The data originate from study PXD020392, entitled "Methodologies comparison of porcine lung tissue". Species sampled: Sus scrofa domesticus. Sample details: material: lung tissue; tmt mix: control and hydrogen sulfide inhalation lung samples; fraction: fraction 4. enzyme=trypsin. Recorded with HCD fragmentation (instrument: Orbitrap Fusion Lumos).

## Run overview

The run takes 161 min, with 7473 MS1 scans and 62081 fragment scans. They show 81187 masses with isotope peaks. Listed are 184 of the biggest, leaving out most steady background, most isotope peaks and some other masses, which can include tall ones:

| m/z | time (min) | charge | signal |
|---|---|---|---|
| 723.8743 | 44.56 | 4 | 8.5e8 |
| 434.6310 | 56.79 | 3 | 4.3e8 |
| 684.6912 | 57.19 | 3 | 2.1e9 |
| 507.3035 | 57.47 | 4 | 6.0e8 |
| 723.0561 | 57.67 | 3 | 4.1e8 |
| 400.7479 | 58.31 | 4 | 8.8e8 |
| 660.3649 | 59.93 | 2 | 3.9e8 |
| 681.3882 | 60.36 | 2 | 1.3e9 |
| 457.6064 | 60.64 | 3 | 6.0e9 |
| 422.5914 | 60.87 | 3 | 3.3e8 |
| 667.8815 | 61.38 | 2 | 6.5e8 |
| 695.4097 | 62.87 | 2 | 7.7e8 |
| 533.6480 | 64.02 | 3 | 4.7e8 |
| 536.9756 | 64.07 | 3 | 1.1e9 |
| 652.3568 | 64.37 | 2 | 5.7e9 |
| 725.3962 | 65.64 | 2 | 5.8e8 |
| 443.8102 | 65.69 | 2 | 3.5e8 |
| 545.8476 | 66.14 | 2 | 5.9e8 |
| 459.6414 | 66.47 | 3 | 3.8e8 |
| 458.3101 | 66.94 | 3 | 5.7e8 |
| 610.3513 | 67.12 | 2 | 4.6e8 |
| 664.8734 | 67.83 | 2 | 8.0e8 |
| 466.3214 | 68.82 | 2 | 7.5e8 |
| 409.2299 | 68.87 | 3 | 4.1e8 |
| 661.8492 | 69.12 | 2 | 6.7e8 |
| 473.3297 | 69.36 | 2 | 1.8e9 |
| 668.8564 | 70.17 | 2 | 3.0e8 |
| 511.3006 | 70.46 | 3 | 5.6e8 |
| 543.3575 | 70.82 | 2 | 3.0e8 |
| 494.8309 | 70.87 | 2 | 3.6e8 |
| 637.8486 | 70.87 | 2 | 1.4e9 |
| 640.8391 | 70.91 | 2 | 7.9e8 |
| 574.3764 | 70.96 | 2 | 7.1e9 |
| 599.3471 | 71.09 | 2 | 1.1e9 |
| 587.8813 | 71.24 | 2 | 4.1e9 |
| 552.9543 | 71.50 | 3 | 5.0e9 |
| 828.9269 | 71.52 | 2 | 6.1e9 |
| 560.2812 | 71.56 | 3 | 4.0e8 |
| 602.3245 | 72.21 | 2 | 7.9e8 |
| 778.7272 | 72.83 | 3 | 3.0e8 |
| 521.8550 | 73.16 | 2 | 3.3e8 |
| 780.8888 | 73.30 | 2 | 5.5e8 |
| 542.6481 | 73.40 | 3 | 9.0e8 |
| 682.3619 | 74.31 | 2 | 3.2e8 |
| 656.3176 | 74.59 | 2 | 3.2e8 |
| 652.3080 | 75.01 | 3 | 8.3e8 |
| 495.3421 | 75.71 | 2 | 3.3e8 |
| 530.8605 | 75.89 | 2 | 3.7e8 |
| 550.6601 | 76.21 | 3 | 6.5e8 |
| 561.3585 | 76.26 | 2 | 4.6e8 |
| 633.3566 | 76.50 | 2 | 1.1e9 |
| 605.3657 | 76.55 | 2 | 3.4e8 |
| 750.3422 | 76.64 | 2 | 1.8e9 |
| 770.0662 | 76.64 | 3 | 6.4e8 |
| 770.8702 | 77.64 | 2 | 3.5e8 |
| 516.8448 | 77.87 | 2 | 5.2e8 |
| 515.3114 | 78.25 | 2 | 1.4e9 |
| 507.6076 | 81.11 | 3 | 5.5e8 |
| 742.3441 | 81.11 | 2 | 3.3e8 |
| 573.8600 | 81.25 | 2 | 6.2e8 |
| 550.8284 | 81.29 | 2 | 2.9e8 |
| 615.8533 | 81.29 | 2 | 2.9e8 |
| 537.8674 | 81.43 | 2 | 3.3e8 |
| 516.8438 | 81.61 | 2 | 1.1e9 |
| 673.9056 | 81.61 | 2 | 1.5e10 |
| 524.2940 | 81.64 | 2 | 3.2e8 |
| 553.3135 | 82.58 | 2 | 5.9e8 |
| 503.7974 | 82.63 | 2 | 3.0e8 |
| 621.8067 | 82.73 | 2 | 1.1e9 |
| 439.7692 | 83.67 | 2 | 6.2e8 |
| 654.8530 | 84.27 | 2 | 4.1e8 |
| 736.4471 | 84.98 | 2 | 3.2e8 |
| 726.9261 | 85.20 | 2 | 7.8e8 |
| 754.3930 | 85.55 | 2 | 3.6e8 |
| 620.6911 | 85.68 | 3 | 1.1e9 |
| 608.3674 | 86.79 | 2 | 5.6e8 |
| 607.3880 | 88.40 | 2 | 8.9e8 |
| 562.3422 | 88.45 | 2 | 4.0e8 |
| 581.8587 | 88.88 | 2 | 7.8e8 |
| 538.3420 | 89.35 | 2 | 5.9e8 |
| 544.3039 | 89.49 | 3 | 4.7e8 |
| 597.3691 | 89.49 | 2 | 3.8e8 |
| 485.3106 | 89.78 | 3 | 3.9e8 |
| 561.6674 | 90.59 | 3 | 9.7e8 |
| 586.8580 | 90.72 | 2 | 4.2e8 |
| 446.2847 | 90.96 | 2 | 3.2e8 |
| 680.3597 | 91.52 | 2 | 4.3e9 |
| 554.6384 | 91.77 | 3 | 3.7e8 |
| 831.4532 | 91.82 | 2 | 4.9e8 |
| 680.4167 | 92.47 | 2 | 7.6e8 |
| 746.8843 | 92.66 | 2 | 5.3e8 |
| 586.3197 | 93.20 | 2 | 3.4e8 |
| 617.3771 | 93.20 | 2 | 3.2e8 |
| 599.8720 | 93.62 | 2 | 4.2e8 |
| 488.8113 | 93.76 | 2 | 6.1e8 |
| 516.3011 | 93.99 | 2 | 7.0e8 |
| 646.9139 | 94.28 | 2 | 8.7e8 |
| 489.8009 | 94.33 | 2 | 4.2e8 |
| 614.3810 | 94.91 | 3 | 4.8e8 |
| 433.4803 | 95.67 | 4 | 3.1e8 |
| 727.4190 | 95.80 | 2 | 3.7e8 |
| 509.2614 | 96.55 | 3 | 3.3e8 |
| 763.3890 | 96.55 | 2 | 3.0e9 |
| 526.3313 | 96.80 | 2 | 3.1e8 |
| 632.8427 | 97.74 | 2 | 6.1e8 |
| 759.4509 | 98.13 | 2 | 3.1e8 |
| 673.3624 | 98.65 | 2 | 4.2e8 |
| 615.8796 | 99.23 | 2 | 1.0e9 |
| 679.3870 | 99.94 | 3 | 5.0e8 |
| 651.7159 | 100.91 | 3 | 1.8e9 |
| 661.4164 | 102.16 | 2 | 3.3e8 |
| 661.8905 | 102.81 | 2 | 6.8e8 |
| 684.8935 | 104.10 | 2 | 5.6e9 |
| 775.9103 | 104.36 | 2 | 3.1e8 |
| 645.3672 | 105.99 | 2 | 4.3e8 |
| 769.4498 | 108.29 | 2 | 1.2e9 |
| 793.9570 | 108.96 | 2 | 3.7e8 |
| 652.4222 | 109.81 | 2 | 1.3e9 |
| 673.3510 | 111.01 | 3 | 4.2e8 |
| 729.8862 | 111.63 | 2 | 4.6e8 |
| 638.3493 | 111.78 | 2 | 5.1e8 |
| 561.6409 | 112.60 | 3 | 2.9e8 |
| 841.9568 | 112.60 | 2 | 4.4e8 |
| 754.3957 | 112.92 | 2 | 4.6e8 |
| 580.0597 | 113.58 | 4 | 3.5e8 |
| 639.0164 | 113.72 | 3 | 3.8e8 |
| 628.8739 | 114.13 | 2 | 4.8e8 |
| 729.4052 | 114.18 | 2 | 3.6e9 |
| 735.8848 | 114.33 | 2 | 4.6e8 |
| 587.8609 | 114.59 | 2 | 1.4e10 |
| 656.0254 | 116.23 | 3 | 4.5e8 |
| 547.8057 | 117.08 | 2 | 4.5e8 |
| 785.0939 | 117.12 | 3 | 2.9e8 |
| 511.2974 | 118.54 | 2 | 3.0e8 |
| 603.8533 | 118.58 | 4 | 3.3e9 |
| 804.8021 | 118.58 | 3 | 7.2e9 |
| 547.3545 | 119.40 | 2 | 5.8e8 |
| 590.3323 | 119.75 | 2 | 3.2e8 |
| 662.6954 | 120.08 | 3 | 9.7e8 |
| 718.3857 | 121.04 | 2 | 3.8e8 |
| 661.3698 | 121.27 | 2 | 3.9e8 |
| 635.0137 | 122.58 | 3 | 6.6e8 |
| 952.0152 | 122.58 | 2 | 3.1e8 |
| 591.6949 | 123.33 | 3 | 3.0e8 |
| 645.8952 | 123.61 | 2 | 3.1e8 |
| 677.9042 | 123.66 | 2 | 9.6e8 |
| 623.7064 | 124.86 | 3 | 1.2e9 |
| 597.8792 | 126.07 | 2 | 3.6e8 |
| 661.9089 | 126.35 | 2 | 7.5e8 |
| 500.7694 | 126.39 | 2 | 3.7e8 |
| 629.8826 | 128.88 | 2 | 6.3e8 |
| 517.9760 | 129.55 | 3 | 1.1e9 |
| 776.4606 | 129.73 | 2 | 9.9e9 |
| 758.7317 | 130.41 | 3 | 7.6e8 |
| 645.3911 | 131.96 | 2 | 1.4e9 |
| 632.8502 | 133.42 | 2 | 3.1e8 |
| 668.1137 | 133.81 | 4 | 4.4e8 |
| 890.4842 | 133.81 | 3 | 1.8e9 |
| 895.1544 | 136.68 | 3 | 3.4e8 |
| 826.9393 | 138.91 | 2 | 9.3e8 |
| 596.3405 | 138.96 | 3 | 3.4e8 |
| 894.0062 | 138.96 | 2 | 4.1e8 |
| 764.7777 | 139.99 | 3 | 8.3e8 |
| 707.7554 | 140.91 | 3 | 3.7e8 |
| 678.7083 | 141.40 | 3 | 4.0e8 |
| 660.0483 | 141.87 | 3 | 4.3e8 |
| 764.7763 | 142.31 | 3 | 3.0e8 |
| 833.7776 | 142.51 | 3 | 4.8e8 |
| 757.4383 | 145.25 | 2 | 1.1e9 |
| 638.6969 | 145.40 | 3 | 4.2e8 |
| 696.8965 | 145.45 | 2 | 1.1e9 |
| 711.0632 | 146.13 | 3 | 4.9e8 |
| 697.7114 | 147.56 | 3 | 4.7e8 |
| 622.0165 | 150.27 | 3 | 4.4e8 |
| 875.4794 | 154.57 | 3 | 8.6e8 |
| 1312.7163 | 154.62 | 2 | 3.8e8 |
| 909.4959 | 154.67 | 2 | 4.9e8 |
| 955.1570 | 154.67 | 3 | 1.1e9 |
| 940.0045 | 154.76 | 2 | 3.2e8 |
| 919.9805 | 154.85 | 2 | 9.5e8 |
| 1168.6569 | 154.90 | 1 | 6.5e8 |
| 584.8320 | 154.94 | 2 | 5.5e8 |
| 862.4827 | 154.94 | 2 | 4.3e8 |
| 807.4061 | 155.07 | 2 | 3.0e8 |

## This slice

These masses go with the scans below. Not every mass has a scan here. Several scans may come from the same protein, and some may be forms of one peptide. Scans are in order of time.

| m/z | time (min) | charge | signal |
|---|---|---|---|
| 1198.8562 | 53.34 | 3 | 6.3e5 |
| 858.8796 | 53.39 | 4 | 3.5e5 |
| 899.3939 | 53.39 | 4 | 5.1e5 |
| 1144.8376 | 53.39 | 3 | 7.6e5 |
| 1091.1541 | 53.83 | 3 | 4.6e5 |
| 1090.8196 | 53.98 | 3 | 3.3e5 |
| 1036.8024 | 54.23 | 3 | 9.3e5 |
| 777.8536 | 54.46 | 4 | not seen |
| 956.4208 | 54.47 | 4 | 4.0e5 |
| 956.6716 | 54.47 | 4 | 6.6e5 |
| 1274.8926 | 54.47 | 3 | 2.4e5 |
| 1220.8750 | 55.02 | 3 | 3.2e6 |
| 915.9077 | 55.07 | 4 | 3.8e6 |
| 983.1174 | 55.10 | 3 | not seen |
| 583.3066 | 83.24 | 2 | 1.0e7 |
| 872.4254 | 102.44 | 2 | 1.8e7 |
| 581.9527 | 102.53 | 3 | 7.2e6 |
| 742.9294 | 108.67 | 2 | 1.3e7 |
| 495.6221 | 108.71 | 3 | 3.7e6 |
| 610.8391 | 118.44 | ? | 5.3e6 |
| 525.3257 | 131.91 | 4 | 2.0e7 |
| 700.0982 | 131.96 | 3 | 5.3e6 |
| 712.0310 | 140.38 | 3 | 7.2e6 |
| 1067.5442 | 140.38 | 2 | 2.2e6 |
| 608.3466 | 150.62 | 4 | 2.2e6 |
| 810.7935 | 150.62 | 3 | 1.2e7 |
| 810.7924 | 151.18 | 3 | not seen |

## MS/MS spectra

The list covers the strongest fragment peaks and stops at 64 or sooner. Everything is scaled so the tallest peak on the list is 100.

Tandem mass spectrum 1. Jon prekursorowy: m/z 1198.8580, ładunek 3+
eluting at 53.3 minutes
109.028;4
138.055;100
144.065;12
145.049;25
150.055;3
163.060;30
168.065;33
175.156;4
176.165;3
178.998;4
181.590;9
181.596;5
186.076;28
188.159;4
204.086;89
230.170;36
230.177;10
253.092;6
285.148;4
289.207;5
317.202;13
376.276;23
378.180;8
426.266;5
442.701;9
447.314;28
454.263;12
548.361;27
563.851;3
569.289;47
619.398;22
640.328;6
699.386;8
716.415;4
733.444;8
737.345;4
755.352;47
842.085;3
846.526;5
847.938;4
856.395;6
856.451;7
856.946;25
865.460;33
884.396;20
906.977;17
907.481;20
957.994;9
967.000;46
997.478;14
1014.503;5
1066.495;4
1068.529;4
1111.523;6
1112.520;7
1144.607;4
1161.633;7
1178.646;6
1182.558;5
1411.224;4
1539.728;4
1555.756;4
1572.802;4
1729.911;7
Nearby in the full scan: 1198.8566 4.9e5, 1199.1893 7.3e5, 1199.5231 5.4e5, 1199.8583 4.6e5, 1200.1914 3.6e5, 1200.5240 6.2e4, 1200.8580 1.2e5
Best candidate: (+229.16)-SHDADELN(+1864.63)ATAK(+229.16), 90%
Peak labels: HexNAc fragment oxonium at 138.06; HexNAc fragment oxonium at 144.07; HexNAc-2H2O oxonium at 168.07; HexNAc-H2O oxonium at 186.08; HexNAc oxonium at 204.09; tag ion at 230.17; internal HD at 253.09; b3^2+ at 285.15; a1 at 289.21; b1 at 317.20; y1 at 376.28; b5^2+ at 378.18; a2 at 426.27; b6^2+ at 442.70; y2 at 447.31; b2 at 454.26; y3 at 548.36; b3 at 569.29; y4 at 619.40; b4 at 640.33; y5-NH3 at 716.42; y5 at 733.44; b5-H2O at 737.35; b5 at 755.35; y6 at 846.53; a6 at 856.40; Y0^2+ at 865.46; b6 at 884.40; Y1^2+ at 967.00; b7 at 997.48; b8 at 1111.52; b8 13C at 1112.52; y9-NH3 at 1144.61; y9 at 1161.63; b9 at 1182.56; Y0 at 1729.91

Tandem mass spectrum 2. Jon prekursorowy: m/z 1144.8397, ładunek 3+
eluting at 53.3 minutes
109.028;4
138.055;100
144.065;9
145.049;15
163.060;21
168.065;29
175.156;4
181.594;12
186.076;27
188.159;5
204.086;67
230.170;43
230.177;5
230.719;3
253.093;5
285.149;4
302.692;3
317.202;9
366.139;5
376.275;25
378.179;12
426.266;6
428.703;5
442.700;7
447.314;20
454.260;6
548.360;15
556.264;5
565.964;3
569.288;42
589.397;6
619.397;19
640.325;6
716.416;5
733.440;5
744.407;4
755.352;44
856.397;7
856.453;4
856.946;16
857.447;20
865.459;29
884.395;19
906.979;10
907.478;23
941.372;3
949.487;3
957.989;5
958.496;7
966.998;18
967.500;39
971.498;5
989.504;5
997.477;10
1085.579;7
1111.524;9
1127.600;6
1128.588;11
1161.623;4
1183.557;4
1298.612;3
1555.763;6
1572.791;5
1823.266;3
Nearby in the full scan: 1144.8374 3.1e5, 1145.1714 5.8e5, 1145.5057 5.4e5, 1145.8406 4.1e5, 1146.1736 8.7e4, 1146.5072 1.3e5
Best candidate: (+229.16)-SHDADELN(+1702.58)ATAK(+229.16), 90%
Peak labels: HexNAc fragment oxonium at 138.06; HexNAc fragment oxonium at 144.07; HexNAc-2H2O oxonium at 168.07; HexNAc-H2O oxonium at 186.08; HexNAc oxonium at 204.09; tag ion at 230.17; internal HD at 253.09; b3^2+ at 285.15; b1 at 317.20; HexHexNAc oxonium at 366.14; y1 at 376.28; b5^2+ at 378.18; a2 at 426.27; b6^2+ at 442.70; y2 at 447.31; b2 at 454.26; y3 at 548.36; b8^2+ at 556.26; b3 at 569.29; y4 at 619.40; b4 at 640.33; y5-NH3 at 716.42; y5 at 733.44; b5 at 755.35; a6 at 856.40; Y0^2+ at 865.46; b6 at 884.40; Y1^2+ at 967.00; Y1^2+ 13C at 967.50; b7 at 997.48; b8 at 1111.52; y9 at 1161.62

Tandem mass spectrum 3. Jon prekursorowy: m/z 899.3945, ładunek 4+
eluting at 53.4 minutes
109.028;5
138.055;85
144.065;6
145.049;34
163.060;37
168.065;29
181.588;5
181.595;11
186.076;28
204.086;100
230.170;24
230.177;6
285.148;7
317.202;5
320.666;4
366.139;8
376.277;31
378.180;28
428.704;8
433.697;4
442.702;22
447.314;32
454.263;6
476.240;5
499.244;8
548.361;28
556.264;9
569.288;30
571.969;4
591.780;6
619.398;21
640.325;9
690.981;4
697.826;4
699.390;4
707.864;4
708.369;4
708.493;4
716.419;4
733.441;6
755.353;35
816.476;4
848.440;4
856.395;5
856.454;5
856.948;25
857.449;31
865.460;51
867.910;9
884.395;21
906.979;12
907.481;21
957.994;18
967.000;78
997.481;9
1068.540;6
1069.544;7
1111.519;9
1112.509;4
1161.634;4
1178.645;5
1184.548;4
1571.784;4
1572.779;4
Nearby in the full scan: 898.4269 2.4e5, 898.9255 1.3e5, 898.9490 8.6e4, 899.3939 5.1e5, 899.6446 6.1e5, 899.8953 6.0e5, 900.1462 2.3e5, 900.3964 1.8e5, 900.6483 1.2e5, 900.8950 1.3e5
Best candidate: (+229.16)-SHDADELN(+1864.63)ATAK(+229.16), 90%
Peak labels: HexNAc fragment oxonium at 138.06; HexNAc fragment oxonium at 144.07; HexNAc-2H2O oxonium at 168.07; HexNAc-H2O oxonium at 186.08; HexNAc oxonium at 204.09; tag ion at 230.17; b3^2+ at 285.15; b1 at 317.20; b4^2+ at 320.67; HexHexNAc oxonium at 366.14; y1 at 376.28; b5^2+ at 378.18; b6-H2O^2+ at 433.70; b6^2+ at 442.70; y2 at 447.31; b2 at 454.26; b7^2+ at 499.24; y3 at 548.36; b8^2+ at 556.26; b3 at 569.29; b9^2+ at 591.78; y4 at 619.40; b4 at 640.33; y5-NH3 at 716.42; y5 at 733.44; b5 at 755.35; a6 at 856.40; Y0^2+ at 865.46; b6 at 884.40; Y1^2+ at 967.00; b7 at 997.48; Y2^2+ at 1068.54; b8 at 1111.52; y9 at 1161.63

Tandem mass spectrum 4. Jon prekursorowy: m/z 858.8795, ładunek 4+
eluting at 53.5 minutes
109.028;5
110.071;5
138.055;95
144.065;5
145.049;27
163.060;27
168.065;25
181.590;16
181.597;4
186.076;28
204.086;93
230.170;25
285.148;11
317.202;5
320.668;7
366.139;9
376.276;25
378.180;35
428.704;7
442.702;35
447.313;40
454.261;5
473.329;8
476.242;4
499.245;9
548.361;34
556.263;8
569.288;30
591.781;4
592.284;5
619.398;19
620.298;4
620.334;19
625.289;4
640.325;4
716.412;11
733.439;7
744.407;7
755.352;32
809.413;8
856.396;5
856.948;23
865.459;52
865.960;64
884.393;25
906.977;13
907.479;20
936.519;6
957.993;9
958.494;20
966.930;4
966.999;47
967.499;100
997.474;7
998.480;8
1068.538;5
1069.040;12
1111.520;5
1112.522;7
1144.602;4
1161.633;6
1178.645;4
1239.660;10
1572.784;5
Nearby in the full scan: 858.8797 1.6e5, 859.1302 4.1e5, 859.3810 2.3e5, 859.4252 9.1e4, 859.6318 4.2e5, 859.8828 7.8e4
Best candidate: (+229.16)-SHDADELN(+1702.58)ATAK(+229.16), 90%
Peak labels: Imm-H at 110.07; HexNAc fragment oxonium at 138.06; HexNAc fragment oxonium at 144.07; HexNAc-2H2O oxonium at 168.07; HexNAc-H2O oxonium at 186.08; HexNAc oxonium at 204.09; tag ion at 230.17; b3^2+ at 285.15; b1 at 317.20; b4^2+ at 320.67; HexHexNAc oxonium at 366.14; y1 at 376.28; b5^2+ at 378.18; b6^2+ at 442.70; y2 at 447.31; b2 at 454.26; b7^2+ at 499.25; y3 at 548.36; b8^2+ at 556.26; b3 at 569.29; b9^2+ at 591.78; b9^2+ 13C at 592.28; y4 at 619.40; b4 at 640.33; y5-NH3 at 716.41; y5 at 733.44; b5 at 755.35; a6 at 856.40; Y0^2+ at 865.46; Y0^2+ 13C at 865.96; b6 at 884.39; Y1^2+ at 967.00; Y1^2+ 13C at 967.50; b7 at 997.47; b7 13C at 998.48; Y2^2+ at 1068.54; Y2^2+ 13C at 1069.04; b8 at 1111.52; b8 13C at 1112.52; y9-NH3 at 1144.60; y9 at 1161.63

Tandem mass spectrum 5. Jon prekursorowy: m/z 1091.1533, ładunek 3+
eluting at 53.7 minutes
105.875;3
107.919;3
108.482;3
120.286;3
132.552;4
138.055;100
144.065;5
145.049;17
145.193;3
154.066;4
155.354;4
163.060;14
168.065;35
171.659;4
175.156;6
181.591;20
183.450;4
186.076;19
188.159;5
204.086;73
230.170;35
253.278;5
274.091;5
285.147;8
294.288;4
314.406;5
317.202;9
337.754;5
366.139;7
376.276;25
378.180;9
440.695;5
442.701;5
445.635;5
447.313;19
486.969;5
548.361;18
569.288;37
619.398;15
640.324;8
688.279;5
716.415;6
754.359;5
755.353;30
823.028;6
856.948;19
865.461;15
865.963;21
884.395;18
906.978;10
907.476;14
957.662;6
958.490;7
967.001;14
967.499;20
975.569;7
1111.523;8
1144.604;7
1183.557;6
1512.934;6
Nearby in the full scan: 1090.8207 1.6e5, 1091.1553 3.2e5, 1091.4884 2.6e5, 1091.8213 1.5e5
Best candidate: (+229.16)-SHDADELN(+1540.53)ATAK(+229.16) at M+1, 90%
Peak labels: HexNAc fragment oxonium at 138.06; HexNAc fragment oxonium at 144.07; HexNAc-2H2O oxonium at 168.07; HexNAc-H2O oxonium at 186.08; HexNAc oxonium at 204.09; tag ion at 230.17; b3^2+ at 285.15; b1 at 317.20; HexHexNAc oxonium at 366.14; y1 at 376.28; b5^2+ at 378.18; b6^2+ at 442.70; y2 at 447.31; y3 at 548.36; b3 at 569.29; y4 at 619.40; b4 at 640.32; y5-NH3 at 716.42; b5 at 755.35; Y0^2+ at 865.46; Y0^2+ 13C at 865.96; b6 at 884.40; Y1^2+ at 967.00; Y1^2+ 13C at 967.50; y7 at 975.57; b8 at 1111.52; y9-NH3 at 1144.60

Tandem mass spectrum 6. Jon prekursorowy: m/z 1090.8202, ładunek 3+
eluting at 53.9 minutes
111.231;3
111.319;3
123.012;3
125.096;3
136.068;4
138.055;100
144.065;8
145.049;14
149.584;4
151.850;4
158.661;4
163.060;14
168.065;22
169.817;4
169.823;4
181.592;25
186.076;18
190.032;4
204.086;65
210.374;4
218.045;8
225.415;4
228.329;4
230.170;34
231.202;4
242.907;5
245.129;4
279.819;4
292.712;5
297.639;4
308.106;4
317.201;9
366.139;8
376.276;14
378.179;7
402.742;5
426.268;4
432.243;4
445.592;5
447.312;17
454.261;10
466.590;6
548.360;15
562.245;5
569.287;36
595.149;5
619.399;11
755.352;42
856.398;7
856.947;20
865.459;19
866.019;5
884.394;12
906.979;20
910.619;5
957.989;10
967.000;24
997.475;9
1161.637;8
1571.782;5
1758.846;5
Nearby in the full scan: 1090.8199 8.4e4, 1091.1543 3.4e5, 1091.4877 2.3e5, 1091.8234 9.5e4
Best candidate: (+229.16)-SHDADELN(+1540.53)ATAK(+229.16), 90%
Peak labels: HexNAc fragment oxonium at 138.06; HexNAc fragment oxonium at 144.07; HexNAc-2H2O oxonium at 168.07; HexNAc-H2O oxonium at 186.08; HexNAc oxonium at 204.09; tag ion at 230.17; b1 at 317.20; HexHexNAc oxonium at 366.14; y1 at 376.28; b5^2+ at 378.18; a2 at 426.27; y2 at 447.31; b2 at 454.26; y3 at 548.36; b3 at 569.29; y4 at 619.40; b5 at 755.35; a6 at 856.40; Y0^2+ at 865.46; b6 at 884.39; Y1^2+ at 967.00; b7 at 997.48; y9 at 1161.64

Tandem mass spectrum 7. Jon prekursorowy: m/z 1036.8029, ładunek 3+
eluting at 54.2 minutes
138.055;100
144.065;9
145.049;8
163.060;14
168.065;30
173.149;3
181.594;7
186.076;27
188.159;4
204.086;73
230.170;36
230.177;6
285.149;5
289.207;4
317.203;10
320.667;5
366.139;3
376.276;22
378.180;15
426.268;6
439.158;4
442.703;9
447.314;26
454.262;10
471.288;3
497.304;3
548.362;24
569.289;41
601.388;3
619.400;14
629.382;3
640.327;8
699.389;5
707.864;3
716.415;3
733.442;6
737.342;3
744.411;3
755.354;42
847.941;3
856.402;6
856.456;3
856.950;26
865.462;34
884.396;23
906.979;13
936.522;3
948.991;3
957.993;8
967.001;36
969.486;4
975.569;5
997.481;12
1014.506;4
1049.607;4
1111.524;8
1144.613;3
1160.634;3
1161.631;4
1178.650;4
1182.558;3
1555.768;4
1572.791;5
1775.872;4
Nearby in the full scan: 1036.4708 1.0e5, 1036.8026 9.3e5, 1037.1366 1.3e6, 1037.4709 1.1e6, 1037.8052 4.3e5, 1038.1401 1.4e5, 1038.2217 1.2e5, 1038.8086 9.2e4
Best candidate: (+229.16)-SHDADELN(+1378.48)ATAK(+229.16), 90%
Peak labels: HexNAc fragment oxonium at 138.06; HexNAc fragment oxonium at 144.07; HexNAc-2H2O oxonium at 168.07; HexNAc-H2O oxonium at 186.08; HexNAc oxonium at 204.09; tag ion at 230.17; b3^2+ at 285.15; a1 at 289.21; b1 at 317.20; b4^2+ at 320.67; HexHexNAc oxonium at 366.14; y1 at 376.28; b5^2+ at 378.18; a2 at 426.27; internal HDAD at 439.16; b6^2+ at 442.70; y2 at 447.31; b2 at 454.26; y3 at 548.36; b3 at 569.29; y4-H2O at 601.39; y4 at 619.40; b4 at 640.33; y5-NH3 at 716.42; y5 at 733.44; b5-H2O at 737.34; b5 at 755.35; a6 at 856.40; Y0^2+ at 865.46; b6 at 884.40; Y1^2+ at 967.00; a7 at 969.49; y7 at 975.57; b7 at 997.48; b8 at 1111.52; y9-NH3 at 1144.61; y9 at 1161.63; b9 at 1182.56

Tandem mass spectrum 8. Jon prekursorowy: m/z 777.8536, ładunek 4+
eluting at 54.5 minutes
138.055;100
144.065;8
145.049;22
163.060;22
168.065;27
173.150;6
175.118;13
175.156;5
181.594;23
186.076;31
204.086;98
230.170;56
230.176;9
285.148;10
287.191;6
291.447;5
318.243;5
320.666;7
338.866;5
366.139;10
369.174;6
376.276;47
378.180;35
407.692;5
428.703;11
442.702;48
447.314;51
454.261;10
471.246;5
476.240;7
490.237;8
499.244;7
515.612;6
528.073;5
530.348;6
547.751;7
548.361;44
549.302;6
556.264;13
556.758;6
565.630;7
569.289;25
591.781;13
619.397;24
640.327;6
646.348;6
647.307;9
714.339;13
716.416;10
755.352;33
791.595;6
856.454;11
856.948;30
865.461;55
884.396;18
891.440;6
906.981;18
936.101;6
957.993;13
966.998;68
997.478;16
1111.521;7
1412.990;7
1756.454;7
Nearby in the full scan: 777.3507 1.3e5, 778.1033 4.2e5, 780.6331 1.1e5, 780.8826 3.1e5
Best candidate: (+229.16)-SHDADELN(+1378.48)ATAK(+229.16), 90%
Peak labels: HexNAc fragment oxonium at 138.06; HexNAc fragment oxonium at 144.07; HexNAc-2H2O oxonium at 168.07; HexNAc-H2O oxonium at 186.08; HexNAc oxonium at 204.09; tag ion at 230.17; b3^2+ at 285.15; b4^2+ at 320.67; HexHexNAc oxonium at 366.14; b5-H2O^2+ at 369.17; y1 at 376.28; b5^2+ at 378.18; b6^2+ at 442.70; y2 at 447.31; b2 at 454.26; b7-H2O^2+ at 490.24; b7^2+ at 499.24; y3-H2O at 530.35; b8-NH3^2+ at 547.75; y3 at 548.36; b8^2+ at 556.26; b3 at 569.29; b9^2+ at 591.78; y4 at 619.40; b4 at 640.33; y5-NH3 at 716.42; b5 at 755.35; Y0^2+ at 865.46; b6 at 884.40; Y1^2+ at 967.00; b7 at 997.48; b8 at 1111.52

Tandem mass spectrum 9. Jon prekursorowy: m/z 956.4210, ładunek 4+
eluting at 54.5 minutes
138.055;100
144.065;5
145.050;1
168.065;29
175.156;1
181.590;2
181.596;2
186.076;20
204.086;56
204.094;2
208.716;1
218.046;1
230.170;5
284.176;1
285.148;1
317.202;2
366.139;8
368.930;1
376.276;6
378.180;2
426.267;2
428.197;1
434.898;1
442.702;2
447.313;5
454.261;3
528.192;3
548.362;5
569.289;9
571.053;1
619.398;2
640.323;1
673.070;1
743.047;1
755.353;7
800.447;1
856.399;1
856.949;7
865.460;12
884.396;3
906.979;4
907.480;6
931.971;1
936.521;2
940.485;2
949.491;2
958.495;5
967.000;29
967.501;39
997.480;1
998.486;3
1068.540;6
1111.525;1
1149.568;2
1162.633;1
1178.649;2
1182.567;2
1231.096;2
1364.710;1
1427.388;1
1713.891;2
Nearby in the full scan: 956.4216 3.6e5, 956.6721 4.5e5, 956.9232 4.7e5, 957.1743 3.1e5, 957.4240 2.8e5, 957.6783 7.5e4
Best candidate: (+229.16)-SHDADELNATAK(+229.16) with an N-glycan of about 2093 Da, composition not settled, 90%
Peak labels: HexNAc fragment oxonium at 138.06; HexNAc fragment oxonium at 144.07; HexNAc-2H2O oxonium at 168.07; HexNAc-H2O oxonium at 186.08; HexNAc oxonium at 204.09; tag ion at 230.17; b3^2+ at 285.15; b1 at 317.20; HexHexNAc oxonium at 366.14; y1 at 376.28; b5^2+ at 378.18; a2 at 426.27; b6^2+ at 442.70; y2 at 447.31; b2 at 454.26; Hex2HexNAc oxonium at 528.19; y3 at 548.36; b3 at 569.29; y4 at 619.40; b4 at 640.32; b5 at 755.35; a6 at 856.40; Y0^2+ at 865.46; b6 at 884.40; Y1^2+ at 967.00; Y1^2+ 13C at 967.50; b7 at 997.48; Y2^2+ at 1068.54; b8 at 1111.53; Y3^2+ at 1149.57; b9 at 1182.57

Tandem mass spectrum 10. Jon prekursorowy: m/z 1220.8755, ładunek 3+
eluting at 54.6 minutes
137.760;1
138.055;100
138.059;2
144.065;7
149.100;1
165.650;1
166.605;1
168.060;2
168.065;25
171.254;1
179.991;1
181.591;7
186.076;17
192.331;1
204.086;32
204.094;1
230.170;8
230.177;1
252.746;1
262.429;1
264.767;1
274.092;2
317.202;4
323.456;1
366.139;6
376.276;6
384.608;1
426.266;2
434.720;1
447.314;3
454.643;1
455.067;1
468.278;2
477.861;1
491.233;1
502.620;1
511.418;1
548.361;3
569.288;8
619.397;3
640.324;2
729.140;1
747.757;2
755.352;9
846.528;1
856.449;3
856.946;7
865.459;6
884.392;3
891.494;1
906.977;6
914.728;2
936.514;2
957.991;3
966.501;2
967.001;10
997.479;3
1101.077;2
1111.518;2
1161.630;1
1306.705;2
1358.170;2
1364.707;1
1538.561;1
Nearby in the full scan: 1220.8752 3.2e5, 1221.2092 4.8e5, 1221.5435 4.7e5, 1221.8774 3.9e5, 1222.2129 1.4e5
Best candidate: (+229.16)-SHDADELNATAK(+229.16), glycosylated (about 1931 Da of glycan, composition uncertain), 90%
Peak labels: HexNAc fragment oxonium at 138.06; HexNAc fragment oxonium at 144.07; HexNAc-2H2O oxonium at 168.07; HexNAc-H2O oxonium at 186.08; HexNAc oxonium at 204.09; tag ion at 230.17; b1 at 317.20; HexHexNAc oxonium at 366.14; y1 at 376.28; a2 at 426.27; y2 at 447.31; y3 at 548.36; b3 at 569.29; y4 at 619.40; b4 at 640.32; b5 at 755.35; y6 at 846.53; Y0^2+ at 865.46; b6 at 884.39; Y1^2+ at 967.00; b7 at 997.48; b8 at 1111.52; y9 at 1161.63

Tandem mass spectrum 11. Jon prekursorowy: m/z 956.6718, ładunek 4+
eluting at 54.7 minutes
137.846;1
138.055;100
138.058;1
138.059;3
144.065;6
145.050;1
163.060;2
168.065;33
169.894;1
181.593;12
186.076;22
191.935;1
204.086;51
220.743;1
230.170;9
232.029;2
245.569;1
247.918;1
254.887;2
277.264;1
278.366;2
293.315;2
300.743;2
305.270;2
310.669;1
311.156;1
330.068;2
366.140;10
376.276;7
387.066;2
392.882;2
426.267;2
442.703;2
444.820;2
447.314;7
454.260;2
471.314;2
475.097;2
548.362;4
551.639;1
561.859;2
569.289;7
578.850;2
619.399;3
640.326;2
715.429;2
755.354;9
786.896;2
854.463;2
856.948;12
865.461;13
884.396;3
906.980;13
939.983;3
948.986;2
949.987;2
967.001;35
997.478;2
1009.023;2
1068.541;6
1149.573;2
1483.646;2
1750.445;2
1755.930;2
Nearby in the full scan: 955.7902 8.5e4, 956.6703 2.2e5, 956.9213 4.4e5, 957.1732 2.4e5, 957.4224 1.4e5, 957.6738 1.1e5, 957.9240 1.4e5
Best candidate: (+229.16)-SHDADELNATAK(+229.16) carrying about 2093 Da of N-glycan of unsettled composition, taking the precursor as the M+1 isotope peak, 90%
Peak labels: HexNAc fragment oxonium at 138.06; HexNAc fragment oxonium at 144.07; HexNAc-2H2O oxonium at 168.07; HexNAc-H2O oxonium at 186.08; HexNAc oxonium at 204.09; tag ion at 230.17; HexHexNAc oxonium at 366.14; y1 at 376.28; a2 at 426.27; b6^2+ at 442.70; y2 at 447.31; b2 at 454.26; y3 at 548.36; b3 at 569.29; y4 at 619.40; b4 at 640.33; y5-H2O at 715.43; b5 at 755.35; Y0^2+ at 865.46; b6 at 884.40; Y1^2+ at 967.00; b7 at 997.48; Y2^2+ at 1068.54; Y3^2+ at 1149.57

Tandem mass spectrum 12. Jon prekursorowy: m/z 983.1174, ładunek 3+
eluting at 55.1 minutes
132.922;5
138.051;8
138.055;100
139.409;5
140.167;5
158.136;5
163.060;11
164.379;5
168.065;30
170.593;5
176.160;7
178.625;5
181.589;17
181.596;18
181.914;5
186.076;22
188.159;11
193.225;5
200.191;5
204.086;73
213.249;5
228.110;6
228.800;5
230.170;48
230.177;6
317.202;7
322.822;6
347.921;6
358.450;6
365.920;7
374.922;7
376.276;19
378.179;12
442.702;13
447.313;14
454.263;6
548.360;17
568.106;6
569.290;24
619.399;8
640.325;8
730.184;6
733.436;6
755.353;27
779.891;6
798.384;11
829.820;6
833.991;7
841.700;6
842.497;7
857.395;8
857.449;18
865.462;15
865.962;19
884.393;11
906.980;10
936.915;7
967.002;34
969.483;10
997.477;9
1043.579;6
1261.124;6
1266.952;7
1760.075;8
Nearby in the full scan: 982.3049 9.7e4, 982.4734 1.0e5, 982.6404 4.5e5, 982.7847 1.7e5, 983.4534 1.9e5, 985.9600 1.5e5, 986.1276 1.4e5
Best candidate: (+229.16)-SHDADELN(+1216.42)ATAK(+229.16) at M+1, 90%
Peak labels: HexNAc fragment oxonium at 138.06; HexNAc-2H2O oxonium at 168.07; HexNAc-H2O oxonium at 186.08; HexNAc oxonium at 204.09; tag ion at 230.17; b1 at 317.20; y1 at 376.28; b5^2+ at 378.18; b6^2+ at 442.70; y2 at 447.31; b2 at 454.26; y3 at 548.36; b3 at 569.29; y4 at 619.40; b4 at 640.33; y5 at 733.44; b5 at 755.35; Y0^2+ at 865.46; Y0^2+ 13C at 865.96; b6 at 884.39; Y1^2+ at 967.00; a7 at 969.48; b7 at 997.48

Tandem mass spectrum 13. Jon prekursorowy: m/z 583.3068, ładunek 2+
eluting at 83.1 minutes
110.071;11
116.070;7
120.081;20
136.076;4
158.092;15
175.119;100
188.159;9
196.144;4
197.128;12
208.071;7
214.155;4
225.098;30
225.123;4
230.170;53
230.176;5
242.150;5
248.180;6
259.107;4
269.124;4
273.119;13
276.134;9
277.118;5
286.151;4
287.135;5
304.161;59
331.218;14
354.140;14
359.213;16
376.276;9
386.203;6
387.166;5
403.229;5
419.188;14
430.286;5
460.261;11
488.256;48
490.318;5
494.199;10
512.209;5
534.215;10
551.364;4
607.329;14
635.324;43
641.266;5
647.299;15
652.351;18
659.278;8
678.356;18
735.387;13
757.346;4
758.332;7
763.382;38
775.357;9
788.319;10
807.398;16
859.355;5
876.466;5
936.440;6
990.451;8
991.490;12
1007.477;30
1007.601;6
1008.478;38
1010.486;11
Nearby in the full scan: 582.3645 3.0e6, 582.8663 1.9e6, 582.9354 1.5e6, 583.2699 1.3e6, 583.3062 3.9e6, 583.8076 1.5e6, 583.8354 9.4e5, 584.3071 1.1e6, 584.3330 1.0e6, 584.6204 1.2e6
Best candidate: (+229.16)-EEFQLDR, 99%
Peak labels: Imm-F at 120.08; y1-NH3 at 158.09; y1 at 175.12; internal QL-CO at 214.16; tag ion at 230.17; internal QL at 242.15; internal EF-H2O at 259.11; y2-NH3 at 273.12; internal FQ at 276.13; internal EF at 277.12; a1 at 331.22; b1 at 359.21; y3-NH3 at 386.20; y3 at 403.23; a2 at 460.26; b2 at 488.26; a3 at 607.33; b3 at 635.32; y5 at 678.36; a4 at 735.39; b4 at 763.38; y6 at 807.40; b5 at 876.47; b6 at 991.49

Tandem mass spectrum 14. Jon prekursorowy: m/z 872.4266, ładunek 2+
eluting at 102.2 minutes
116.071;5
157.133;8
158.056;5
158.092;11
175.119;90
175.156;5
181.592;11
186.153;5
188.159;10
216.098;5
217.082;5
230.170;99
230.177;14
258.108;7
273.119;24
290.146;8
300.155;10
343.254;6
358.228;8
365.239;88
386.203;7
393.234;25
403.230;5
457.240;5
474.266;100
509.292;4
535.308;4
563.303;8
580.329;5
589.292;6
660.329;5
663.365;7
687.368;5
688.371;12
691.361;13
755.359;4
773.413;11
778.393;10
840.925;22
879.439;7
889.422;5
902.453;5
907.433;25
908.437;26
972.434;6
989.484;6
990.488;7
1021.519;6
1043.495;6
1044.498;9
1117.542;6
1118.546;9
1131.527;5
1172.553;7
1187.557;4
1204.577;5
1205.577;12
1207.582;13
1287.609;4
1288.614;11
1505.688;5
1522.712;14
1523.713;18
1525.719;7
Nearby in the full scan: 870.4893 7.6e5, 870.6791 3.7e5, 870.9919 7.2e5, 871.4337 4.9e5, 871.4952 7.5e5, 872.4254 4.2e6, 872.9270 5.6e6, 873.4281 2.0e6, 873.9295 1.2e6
Best candidate: (+229.16)-YM(+15.99)SQSEIADAIDR, 99%
Peak labels: y1-NH3 at 158.09; y1 at 175.12; internal SQ at 216.10; internal SE at 217.08; tag ion at 230.17; internal ADA at 258.11; y2-NH3 at 273.12; y2 at 290.15; internal IAD at 300.16; a1 at 365.24; y3-NH3 at 386.20; b1 at 393.23; y3 at 403.23; y4-NH3 at 457.24; y4 at 474.27; b3-CH4SO at 563.30; y5 at 589.29; y6 at 660.33; b4-CH4SO at 691.36; b4 at 755.36; y7 at 773.41; b5-CH4SO at 778.39; y8 at 902.45; b6-CH4SO at 907.43; b6-CH4SO 13C at 908.44; y9 at 989.48; y9 13C at 990.49; y10 at 1117.54; y11-NH3 at 1187.56; y11 at 1204.58; y12-CH4SO at 1287.61

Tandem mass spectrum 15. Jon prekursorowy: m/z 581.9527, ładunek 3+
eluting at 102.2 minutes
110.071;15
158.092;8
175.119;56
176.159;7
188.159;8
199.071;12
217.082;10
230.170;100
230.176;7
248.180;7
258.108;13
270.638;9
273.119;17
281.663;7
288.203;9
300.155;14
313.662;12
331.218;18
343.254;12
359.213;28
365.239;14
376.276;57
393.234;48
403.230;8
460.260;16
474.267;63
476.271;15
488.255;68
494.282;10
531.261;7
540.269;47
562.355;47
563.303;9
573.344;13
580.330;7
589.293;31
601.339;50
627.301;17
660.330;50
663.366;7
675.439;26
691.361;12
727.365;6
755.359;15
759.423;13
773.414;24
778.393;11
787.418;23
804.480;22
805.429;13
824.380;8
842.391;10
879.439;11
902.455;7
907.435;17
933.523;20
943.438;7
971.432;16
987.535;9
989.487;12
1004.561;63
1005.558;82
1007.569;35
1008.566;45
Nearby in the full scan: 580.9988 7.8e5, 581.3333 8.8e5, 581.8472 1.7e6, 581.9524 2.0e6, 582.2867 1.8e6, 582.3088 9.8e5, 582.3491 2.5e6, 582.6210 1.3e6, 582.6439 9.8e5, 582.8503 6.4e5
The same neutral mass as scan 14, in a different charge state and at about the same time. Shared peaks include scan 14's y1, y3, y4, y5, y6, y7, y8 and y9.
Best candidate: (+229.16)-YM(+15.99)SQSEIADAIDR, 99%
Peak labels: y1-NH3 at 158.09; y1 at 175.12; tag ion at 230.17; internal ADA at 258.11; y2-NH3 at 273.12; internal IAD at 300.16; a1 at 365.24; b1 at 393.23; y3 at 403.23; y4 at 474.27; b2-CH4SO at 476.27; b2 at 540.27; b3-CH4SO at 563.30; y5 at 589.29; b3 at 627.30; y6 at 660.33; b4-CH4SO at 691.36; a4 at 727.37; b4 at 755.36; y7 at 773.41; b5-CH4SO at 778.39; b5-H2O at 824.38; b5 at 842.39; y8 at 902.46; b6-CH4SO at 907.44; a6 at 943.44; b6 at 971.43; y9 at 989.49

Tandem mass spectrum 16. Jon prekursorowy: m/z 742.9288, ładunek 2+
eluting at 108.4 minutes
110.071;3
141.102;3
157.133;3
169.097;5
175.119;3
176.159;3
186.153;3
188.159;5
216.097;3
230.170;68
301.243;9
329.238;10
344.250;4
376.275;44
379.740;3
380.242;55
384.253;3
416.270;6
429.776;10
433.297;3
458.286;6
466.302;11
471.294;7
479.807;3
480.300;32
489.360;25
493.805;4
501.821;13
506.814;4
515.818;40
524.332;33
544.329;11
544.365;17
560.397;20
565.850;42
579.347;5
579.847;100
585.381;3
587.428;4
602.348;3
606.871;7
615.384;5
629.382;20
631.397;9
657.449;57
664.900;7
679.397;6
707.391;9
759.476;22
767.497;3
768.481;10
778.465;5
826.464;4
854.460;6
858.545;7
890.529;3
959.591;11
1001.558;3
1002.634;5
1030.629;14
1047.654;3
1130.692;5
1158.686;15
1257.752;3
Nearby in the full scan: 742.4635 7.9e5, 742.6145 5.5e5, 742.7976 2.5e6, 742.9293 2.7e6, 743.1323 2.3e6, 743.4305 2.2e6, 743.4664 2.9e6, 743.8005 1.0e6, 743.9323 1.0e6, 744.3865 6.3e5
Best candidate: (+229.16)-VSQYFSPAK(+229.16), 90%
Peak labels: tag ion at 230.17; a1 at 301.24; b1 at 329.24; y1 at 376.28; b2 at 416.27; b3 at 544.33; y3 at 544.37; y4 at 631.40; a4 at 679.40; b4 at 707.39; y5 at 778.47; a5 at 826.46; b5 at 854.46

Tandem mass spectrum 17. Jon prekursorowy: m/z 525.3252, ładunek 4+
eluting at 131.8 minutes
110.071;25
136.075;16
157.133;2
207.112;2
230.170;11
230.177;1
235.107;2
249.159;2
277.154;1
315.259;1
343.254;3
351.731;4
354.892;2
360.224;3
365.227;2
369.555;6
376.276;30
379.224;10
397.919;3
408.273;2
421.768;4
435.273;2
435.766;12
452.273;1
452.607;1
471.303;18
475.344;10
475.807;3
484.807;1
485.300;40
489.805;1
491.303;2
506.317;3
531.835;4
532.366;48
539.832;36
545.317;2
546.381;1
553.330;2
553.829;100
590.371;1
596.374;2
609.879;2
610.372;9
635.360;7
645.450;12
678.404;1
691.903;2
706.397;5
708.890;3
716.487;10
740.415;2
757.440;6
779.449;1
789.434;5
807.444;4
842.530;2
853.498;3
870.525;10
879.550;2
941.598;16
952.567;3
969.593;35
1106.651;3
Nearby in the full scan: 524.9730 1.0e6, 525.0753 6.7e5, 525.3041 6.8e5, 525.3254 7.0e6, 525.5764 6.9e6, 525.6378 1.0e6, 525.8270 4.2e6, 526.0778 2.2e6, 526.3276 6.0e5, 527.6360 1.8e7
Best candidate: (+229.16)-LREELVHIYAIGVK(+229.16), 99%
Peak labels: Imm-H at 110.07; Imm-Y at 136.08; internal YA-CO at 207.11; tag ion at 230.17; internal YA at 235.11; internal IY-CO at 249.16; internal IY at 277.15; a1 at 315.26; b1 at 343.25; b7^3+ at 369.56; y1 at 376.28; b4^2+ at 379.22; b5^2+ at 435.77; y2 at 475.34; b6^2+ at 485.30; y3 at 532.37; b7-NH3^2+ at 545.32; b7^2+ at 553.83; b8^2+ at 610.37; y4 at 645.45; b9^2+ at 691.90; y5 at 716.49; b4-NH3 at 740.42; b4 at 757.44; a5 at 842.53; b5-NH3 at 853.50; b5 at 870.53; y6 at 879.55; a6 at 941.60; b6-NH3 at 952.57; b6 at 969.59; b7 at 1106.65

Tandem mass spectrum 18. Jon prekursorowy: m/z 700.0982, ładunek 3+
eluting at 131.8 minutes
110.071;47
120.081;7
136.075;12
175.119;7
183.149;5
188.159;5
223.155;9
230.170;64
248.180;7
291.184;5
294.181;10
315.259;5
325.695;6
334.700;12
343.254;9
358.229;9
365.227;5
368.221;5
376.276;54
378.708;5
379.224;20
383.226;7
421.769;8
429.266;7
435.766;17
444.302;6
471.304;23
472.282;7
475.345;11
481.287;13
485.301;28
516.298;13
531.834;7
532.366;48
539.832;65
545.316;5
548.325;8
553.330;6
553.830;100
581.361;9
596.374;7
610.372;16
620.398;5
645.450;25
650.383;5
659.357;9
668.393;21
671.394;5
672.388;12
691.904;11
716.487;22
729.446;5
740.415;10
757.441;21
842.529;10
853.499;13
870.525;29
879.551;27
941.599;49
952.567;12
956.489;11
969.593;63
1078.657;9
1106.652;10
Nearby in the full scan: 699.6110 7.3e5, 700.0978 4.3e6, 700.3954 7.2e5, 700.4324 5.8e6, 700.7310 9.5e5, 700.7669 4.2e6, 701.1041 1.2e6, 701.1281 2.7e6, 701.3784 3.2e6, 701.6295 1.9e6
The same neutral mass as scan 17, in a different charge state and at about the same time. The peaks in common include that scan's b8^2+, b9^2+, y1, y2, y3, y4, y5 and y6.
Best candidate: (+229.16)-LREELVHIYAIGVK(+229.16), 99%
Peak labels: Imm-H at 110.07; Imm-Y at 136.08; tag ion at 230.17; a1 at 315.26; b1 at 343.25; y1 at 376.28; b4^2+ at 379.22; b5^2+ at 435.77; y2 at 475.35; b6^2+ at 485.30; y3 at 532.37; b7-NH3^2+ at 545.32; b7^2+ at 553.83; b8^2+ at 610.37; y4 at 645.45; b9^2+ at 691.90; y5 at 716.49; a4 at 729.45; b4-NH3 at 740.42; b4 at 757.44; a5 at 842.53; b5-NH3 at 853.50; b5 at 870.53; y6 at 879.55; a6 at 941.60; b6-NH3 at 952.57; b6 at 969.59; a7 at 1078.66; b7 at 1106.65

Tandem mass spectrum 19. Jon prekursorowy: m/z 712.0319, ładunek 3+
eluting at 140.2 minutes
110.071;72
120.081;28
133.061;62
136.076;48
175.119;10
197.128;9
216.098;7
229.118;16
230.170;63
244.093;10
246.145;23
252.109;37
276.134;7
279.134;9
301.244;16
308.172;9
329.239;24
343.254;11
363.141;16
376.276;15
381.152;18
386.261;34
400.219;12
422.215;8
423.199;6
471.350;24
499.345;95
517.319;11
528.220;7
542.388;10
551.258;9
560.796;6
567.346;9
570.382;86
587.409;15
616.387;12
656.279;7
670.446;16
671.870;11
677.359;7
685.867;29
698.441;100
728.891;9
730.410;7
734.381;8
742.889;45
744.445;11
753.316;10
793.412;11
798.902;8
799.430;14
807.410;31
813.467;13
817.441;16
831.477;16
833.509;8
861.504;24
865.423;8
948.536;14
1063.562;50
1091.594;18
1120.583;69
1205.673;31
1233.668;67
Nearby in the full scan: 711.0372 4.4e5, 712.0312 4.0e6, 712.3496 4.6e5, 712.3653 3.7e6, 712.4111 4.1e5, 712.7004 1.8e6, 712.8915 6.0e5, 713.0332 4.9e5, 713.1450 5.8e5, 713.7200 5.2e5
Best candidate: (+229.16)-VGLAQYSDGLHNEFQLN, 99%
Peak labels: Imm-H at 110.07; Imm-F at 120.08; y1 at 133.06; Imm-Y at 136.08; internal NE-CO at 216.10; y2-NH3 at 229.12; tag ion at 230.17; internal NE at 244.09; y2 at 246.15; internal HN at 252.11; internal FQ at 276.13; a1 at 301.24; internal GLH at 308.17; b1 at 329.24; internal HNE-H2O at 363.14; internal HNE at 381.15; b2 at 386.26; internal GLHN at 422.22; internal DGLH at 423.20; a3 at 471.35; b3 at 499.35; internal HNEF at 528.22; a4 at 542.39; b4 at 570.38; a5 at 670.45; b11-NH3^2+ at 677.36; b11^2+ at 685.87; b5 at 698.44; b12-NH3^2+ at 734.38; b12^2+ at 742.89; b13-NH3^2+ at 798.90; b13^2+ at 807.41; a6 at 833.51; b6 at 861.50; b7 at 948.54; b8 at 1063.56; b9 at 1120.58; a10 at 1205.67; b10 at 1233.67

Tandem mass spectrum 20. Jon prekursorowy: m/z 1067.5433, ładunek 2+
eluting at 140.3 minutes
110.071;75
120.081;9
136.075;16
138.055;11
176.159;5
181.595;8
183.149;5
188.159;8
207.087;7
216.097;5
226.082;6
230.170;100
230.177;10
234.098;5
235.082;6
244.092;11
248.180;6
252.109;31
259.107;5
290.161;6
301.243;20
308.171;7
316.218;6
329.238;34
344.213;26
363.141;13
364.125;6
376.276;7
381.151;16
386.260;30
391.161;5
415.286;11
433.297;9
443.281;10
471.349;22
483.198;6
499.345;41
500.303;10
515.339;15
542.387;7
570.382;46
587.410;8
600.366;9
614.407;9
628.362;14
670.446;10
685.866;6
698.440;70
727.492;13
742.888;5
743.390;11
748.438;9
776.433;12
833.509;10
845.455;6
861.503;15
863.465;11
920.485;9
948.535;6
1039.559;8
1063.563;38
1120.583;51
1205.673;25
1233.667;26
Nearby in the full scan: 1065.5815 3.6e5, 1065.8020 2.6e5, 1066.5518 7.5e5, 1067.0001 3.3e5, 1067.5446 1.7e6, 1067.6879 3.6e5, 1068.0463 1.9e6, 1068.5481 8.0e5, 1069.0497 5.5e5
The same neutral mass as scan 19, in a different charge state and at about the same time. Shared peaks include scan 19's b5, b6, b7, b8, b9, b10, b11^2+ and b12^2+.
Best candidate: (+229.16)-VGLAQYSDGLHNEFQLN, 99%
Peak labels: Imm-H at 110.07; Imm-F at 120.08; Imm-Y at 136.08; internal NE-CO at 216.10; internal NE-H2O at 226.08; tag ion at 230.17; internal NE at 244.09; internal HN at 252.11; a1 at 301.24; internal GLH at 308.17; b1 at 329.24; internal HNE-H2O at 363.14; internal HNE at 381.15; b2 at 386.26; internal NEF at 391.16; a3 at 471.35; b3 at 499.35; a4 at 542.39; b4 at 570.38; a5 at 670.45; b11^2+ at 685.87; b5 at 698.44; b12^2+ at 742.89; a6 at 833.51; b6 at 861.50; b7 at 948.54; b8 at 1063.56; b9 at 1120.58; a10 at 1205.67; b10 at 1233.67

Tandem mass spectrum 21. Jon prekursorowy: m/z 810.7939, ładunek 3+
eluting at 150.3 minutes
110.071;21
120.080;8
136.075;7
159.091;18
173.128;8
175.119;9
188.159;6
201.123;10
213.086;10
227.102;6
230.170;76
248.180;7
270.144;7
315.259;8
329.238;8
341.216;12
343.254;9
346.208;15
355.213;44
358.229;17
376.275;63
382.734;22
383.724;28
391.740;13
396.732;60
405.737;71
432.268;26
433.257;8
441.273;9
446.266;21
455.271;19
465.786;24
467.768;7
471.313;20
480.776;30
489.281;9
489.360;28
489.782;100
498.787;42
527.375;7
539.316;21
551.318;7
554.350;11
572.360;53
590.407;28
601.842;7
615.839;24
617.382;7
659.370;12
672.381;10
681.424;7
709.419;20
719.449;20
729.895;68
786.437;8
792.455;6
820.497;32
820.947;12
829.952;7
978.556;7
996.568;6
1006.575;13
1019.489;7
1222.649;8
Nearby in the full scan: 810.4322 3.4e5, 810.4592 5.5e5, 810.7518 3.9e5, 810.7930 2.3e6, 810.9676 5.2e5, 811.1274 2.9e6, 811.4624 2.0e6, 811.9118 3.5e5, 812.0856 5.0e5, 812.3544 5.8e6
Best candidate: (+229.16)-QITHTVSVLSEWTETLK(+229.16), 99%
Peak labels: Imm-H at 110.07; Imm-W at 159.09; internal TV-CO at 173.13; internal TV at 201.12; tag ion at 230.17; b4-H2O^2+ at 346.21; b4^2+ at 355.21; b1 at 358.23; y1 at 376.28; b5-H2O^2+ at 396.73; b5^2+ at 405.74; b6-H2O^2+ at 446.27; b6^2+ at 455.27; b2 at 471.31; y2 at 489.36; b7-H2O^2+ at 489.78; b7^2+ at 498.79; b8-H2O^2+ at 539.32; b3-H2O at 554.35; b3 at 572.36; y3 at 590.41; y9-H2O^2+ at 659.37; a4 at 681.42; b4 at 709.42; y4 at 719.45; b5-H2O at 792.46; y5 at 820.50; b7-H2O at 978.56; b7 at 996.57; y6 at 1006.58; y8 at 1222.65

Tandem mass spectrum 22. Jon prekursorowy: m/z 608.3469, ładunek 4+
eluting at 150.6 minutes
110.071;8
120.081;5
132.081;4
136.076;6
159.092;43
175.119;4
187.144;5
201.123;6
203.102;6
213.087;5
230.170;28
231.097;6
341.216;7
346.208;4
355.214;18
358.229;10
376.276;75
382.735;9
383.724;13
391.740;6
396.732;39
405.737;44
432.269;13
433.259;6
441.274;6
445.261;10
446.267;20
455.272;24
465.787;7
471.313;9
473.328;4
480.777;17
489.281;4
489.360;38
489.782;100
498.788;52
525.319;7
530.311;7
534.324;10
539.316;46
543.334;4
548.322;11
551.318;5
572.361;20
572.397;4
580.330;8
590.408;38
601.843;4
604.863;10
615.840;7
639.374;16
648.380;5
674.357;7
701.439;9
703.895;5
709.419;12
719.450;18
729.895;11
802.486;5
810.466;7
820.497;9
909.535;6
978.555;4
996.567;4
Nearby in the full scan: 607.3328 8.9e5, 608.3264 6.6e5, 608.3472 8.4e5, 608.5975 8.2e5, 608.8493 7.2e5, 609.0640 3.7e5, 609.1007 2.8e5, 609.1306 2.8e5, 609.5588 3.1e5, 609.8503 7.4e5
The same neutral mass as scan 21, in a different charge state and at about the same time. Shared peaks include that scan's b6^2+, b7, b7^2+, y1, y2, y3, y4 and y5.
Best candidate: (+229.16)-QITHTVSVLSEWTETLK(+229.16), 99%
Peak labels: Imm-H at 110.07; Imm-W at 159.09; internal TV at 201.12; internal TE-CO at 203.10; internal TE-H2O at 213.09; tag ion at 230.17; internal TE at 231.10; b4-H2O^2+ at 346.21; b4^2+ at 355.21; b1 at 358.23; y1 at 376.28; b5-H2O^2+ at 396.73; b5^2+ at 405.74; b6-H2O^2+ at 446.27; b6^2+ at 455.27; b2 at 471.31; y2 at 489.36; b7-H2O^2+ at 489.78; b7^2+ at 498.79; b8-H2O^2+ at 539.32; b8^2+ at 548.32; b3 at 572.36; y3-H2O at 572.40; y3 at 590.41; b9^2+ at 604.86; b10-H2O^2+ at 639.37; b10^2+ at 648.38; y4-H2O at 701.44; b11-H2O^2+ at 703.90; b4 at 709.42; y4 at 719.45; y5-H2O at 802.49; b5 at 810.47; y5 at 820.50; b6 at 909.54; b7-H2O at 978.56; b7 at 996.57

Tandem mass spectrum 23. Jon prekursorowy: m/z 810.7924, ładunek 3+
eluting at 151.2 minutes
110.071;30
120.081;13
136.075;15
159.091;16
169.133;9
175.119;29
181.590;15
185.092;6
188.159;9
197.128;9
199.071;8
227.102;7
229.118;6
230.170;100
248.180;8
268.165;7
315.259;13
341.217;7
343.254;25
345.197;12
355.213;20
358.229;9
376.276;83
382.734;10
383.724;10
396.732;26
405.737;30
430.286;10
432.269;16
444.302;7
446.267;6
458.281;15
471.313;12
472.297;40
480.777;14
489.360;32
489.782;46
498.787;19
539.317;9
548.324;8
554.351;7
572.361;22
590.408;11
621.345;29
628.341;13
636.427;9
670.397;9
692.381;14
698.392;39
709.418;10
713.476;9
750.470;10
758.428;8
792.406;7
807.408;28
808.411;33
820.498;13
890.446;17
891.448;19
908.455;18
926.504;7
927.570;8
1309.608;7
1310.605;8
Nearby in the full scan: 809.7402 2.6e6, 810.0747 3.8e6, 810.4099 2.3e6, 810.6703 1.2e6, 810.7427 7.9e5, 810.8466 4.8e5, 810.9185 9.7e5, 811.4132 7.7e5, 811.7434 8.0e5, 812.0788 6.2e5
Same neutral mass as scan 22, at another charge. Shared peaks include scan 22's b4^2+, b5^2+, b7^2+, b8^2+, y1, y2, y3 and y5.
Best candidate: (+229.16)-QITHTVSVLSEWTETLK(+229.16), 99%
Peak labels: Imm-H at 110.07; Imm-W at 159.09; tag ion at 230.17; b4^2+ at 355.21; b1 at 358.23; y1 at 376.28; b5-H2O^2+ at 396.73; b5^2+ at 405.74; b6-H2O^2+ at 446.27; b2 at 471.31; y2 at 489.36; b7-H2O^2+ at 489.78; b7^2+ at 498.79; b8-H2O^2+ at 539.32; b8^2+ at 548.32; b3-H2O at 554.35; b3 at 572.36; y3 at 590.41; b4 at 709.42; y5 at 820.50

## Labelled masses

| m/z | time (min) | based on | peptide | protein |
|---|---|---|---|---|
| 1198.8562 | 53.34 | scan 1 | (+229.16)-SHDADELN(+1864.63)ATAK(+229.16) | COL6A6 |
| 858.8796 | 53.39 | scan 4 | (+229.16)-SHDADELN(+1702.58)ATAK(+229.16) | COL6A6 |
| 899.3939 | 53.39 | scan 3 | (+229.16)-SHDADELN(+1864.63)ATAK(+229.16) | COL6A6 |
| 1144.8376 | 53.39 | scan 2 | (+229.16)-SHDADELN(+1702.58)ATAK(+229.16) | COL6A6 |
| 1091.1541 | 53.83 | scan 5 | (+229.16)-SHDADELN(+1540.53)ATAK(+229.16) at M+1 | COL6A6 |
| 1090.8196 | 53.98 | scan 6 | (+229.16)-SHDADELN(+1540.53)ATAK(+229.16) | COL6A6 |
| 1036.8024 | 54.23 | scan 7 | (+229.16)-SHDADELN(+1378.48)ATAK(+229.16) | COL6A6 |
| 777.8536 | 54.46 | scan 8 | (+229.16)-SHDADELN(+1378.48)ATAK(+229.16) | COL6A6 |
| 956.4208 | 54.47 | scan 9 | (+229.16)-SHDADELNATAK(+229.16) carrying about 2093 Da of N-glycan of unsettled composition | COL6A6 |
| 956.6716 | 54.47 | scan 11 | (+229.16)-SHDADELNATAK(+229.16), glycosylated (about 2093 Da of glycan, composition uncertain), taking the precursor as the M+1 isotope peak | COL6A6 |
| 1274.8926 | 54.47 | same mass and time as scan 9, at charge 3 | (+229.16)-SHDADELNATAK(+229.16), glycosylated (about 2093 Da of glycan, composition uncertain) | COL6A6 |
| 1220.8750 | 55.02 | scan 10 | (+229.16)-SHDADELNATAK(+229.16) with an N-glycan of about 1931 Da, composition not settled | COL6A6 |
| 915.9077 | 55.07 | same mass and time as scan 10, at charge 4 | (+229.16)-SHDADELNATAK(+229.16) with an N-glycan of about 1931 Da, composition not settled | COL6A6 |
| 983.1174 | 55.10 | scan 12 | (+229.16)-SHDADELN(+1216.42)ATAK(+229.16) at M+1 | COL6A6 |
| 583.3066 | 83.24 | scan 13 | (+229.16)-EEFQLDR | COL6A6 |
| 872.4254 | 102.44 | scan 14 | (+229.16)-YM(+15.99)SQSEIADAIDR | COL6A6 |
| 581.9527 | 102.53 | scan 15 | (+229.16)-YM(+15.99)SQSEIADAIDR | COL6A6 |
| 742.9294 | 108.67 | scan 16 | (+229.16)-VSQYFSPAK(+229.16) | COL6A6 |
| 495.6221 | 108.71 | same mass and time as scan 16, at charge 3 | (+229.16)-VSQYFSPAK(+229.16) | COL6A6 |
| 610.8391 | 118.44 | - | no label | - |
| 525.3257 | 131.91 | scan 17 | (+229.16)-LREELVHIYAIGVK(+229.16) | COL6A6 |
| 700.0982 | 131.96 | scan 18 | (+229.16)-LREELVHIYAIGVK(+229.16) | COL6A6 |
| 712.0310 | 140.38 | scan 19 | (+229.16)-VGLAQYSDGLHNEFQLN | COL6A6 |
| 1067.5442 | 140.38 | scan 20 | (+229.16)-VGLAQYSDGLHNEFQLN | COL6A6 |
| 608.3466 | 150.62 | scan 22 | (+229.16)-QITHTVSVLSEWTETLK(+229.16) | COL6A6 |
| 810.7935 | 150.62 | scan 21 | (+229.16)-QITHTVSVLSEWTETLK(+229.16) | COL6A6 |
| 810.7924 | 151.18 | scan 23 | (+229.16)-QITHTVSVLSEWTETLK(+229.16) | COL6A6 |

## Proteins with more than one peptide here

- Scans 1, 2, 3, 4, 5, 6, 7, 8, 9, 10, 11, 12, 13, 14, 15, 16, 17, 18, 19, 20, 21, 22 and 23: 7 peptides of Collagen type VI alpha 6 chain (COL6A6, A0A4X1UYQ5). These scans cover residues 67-83, 408-424, 558-571, 670-689, 706-714 and 921-932 of its 2268 residues.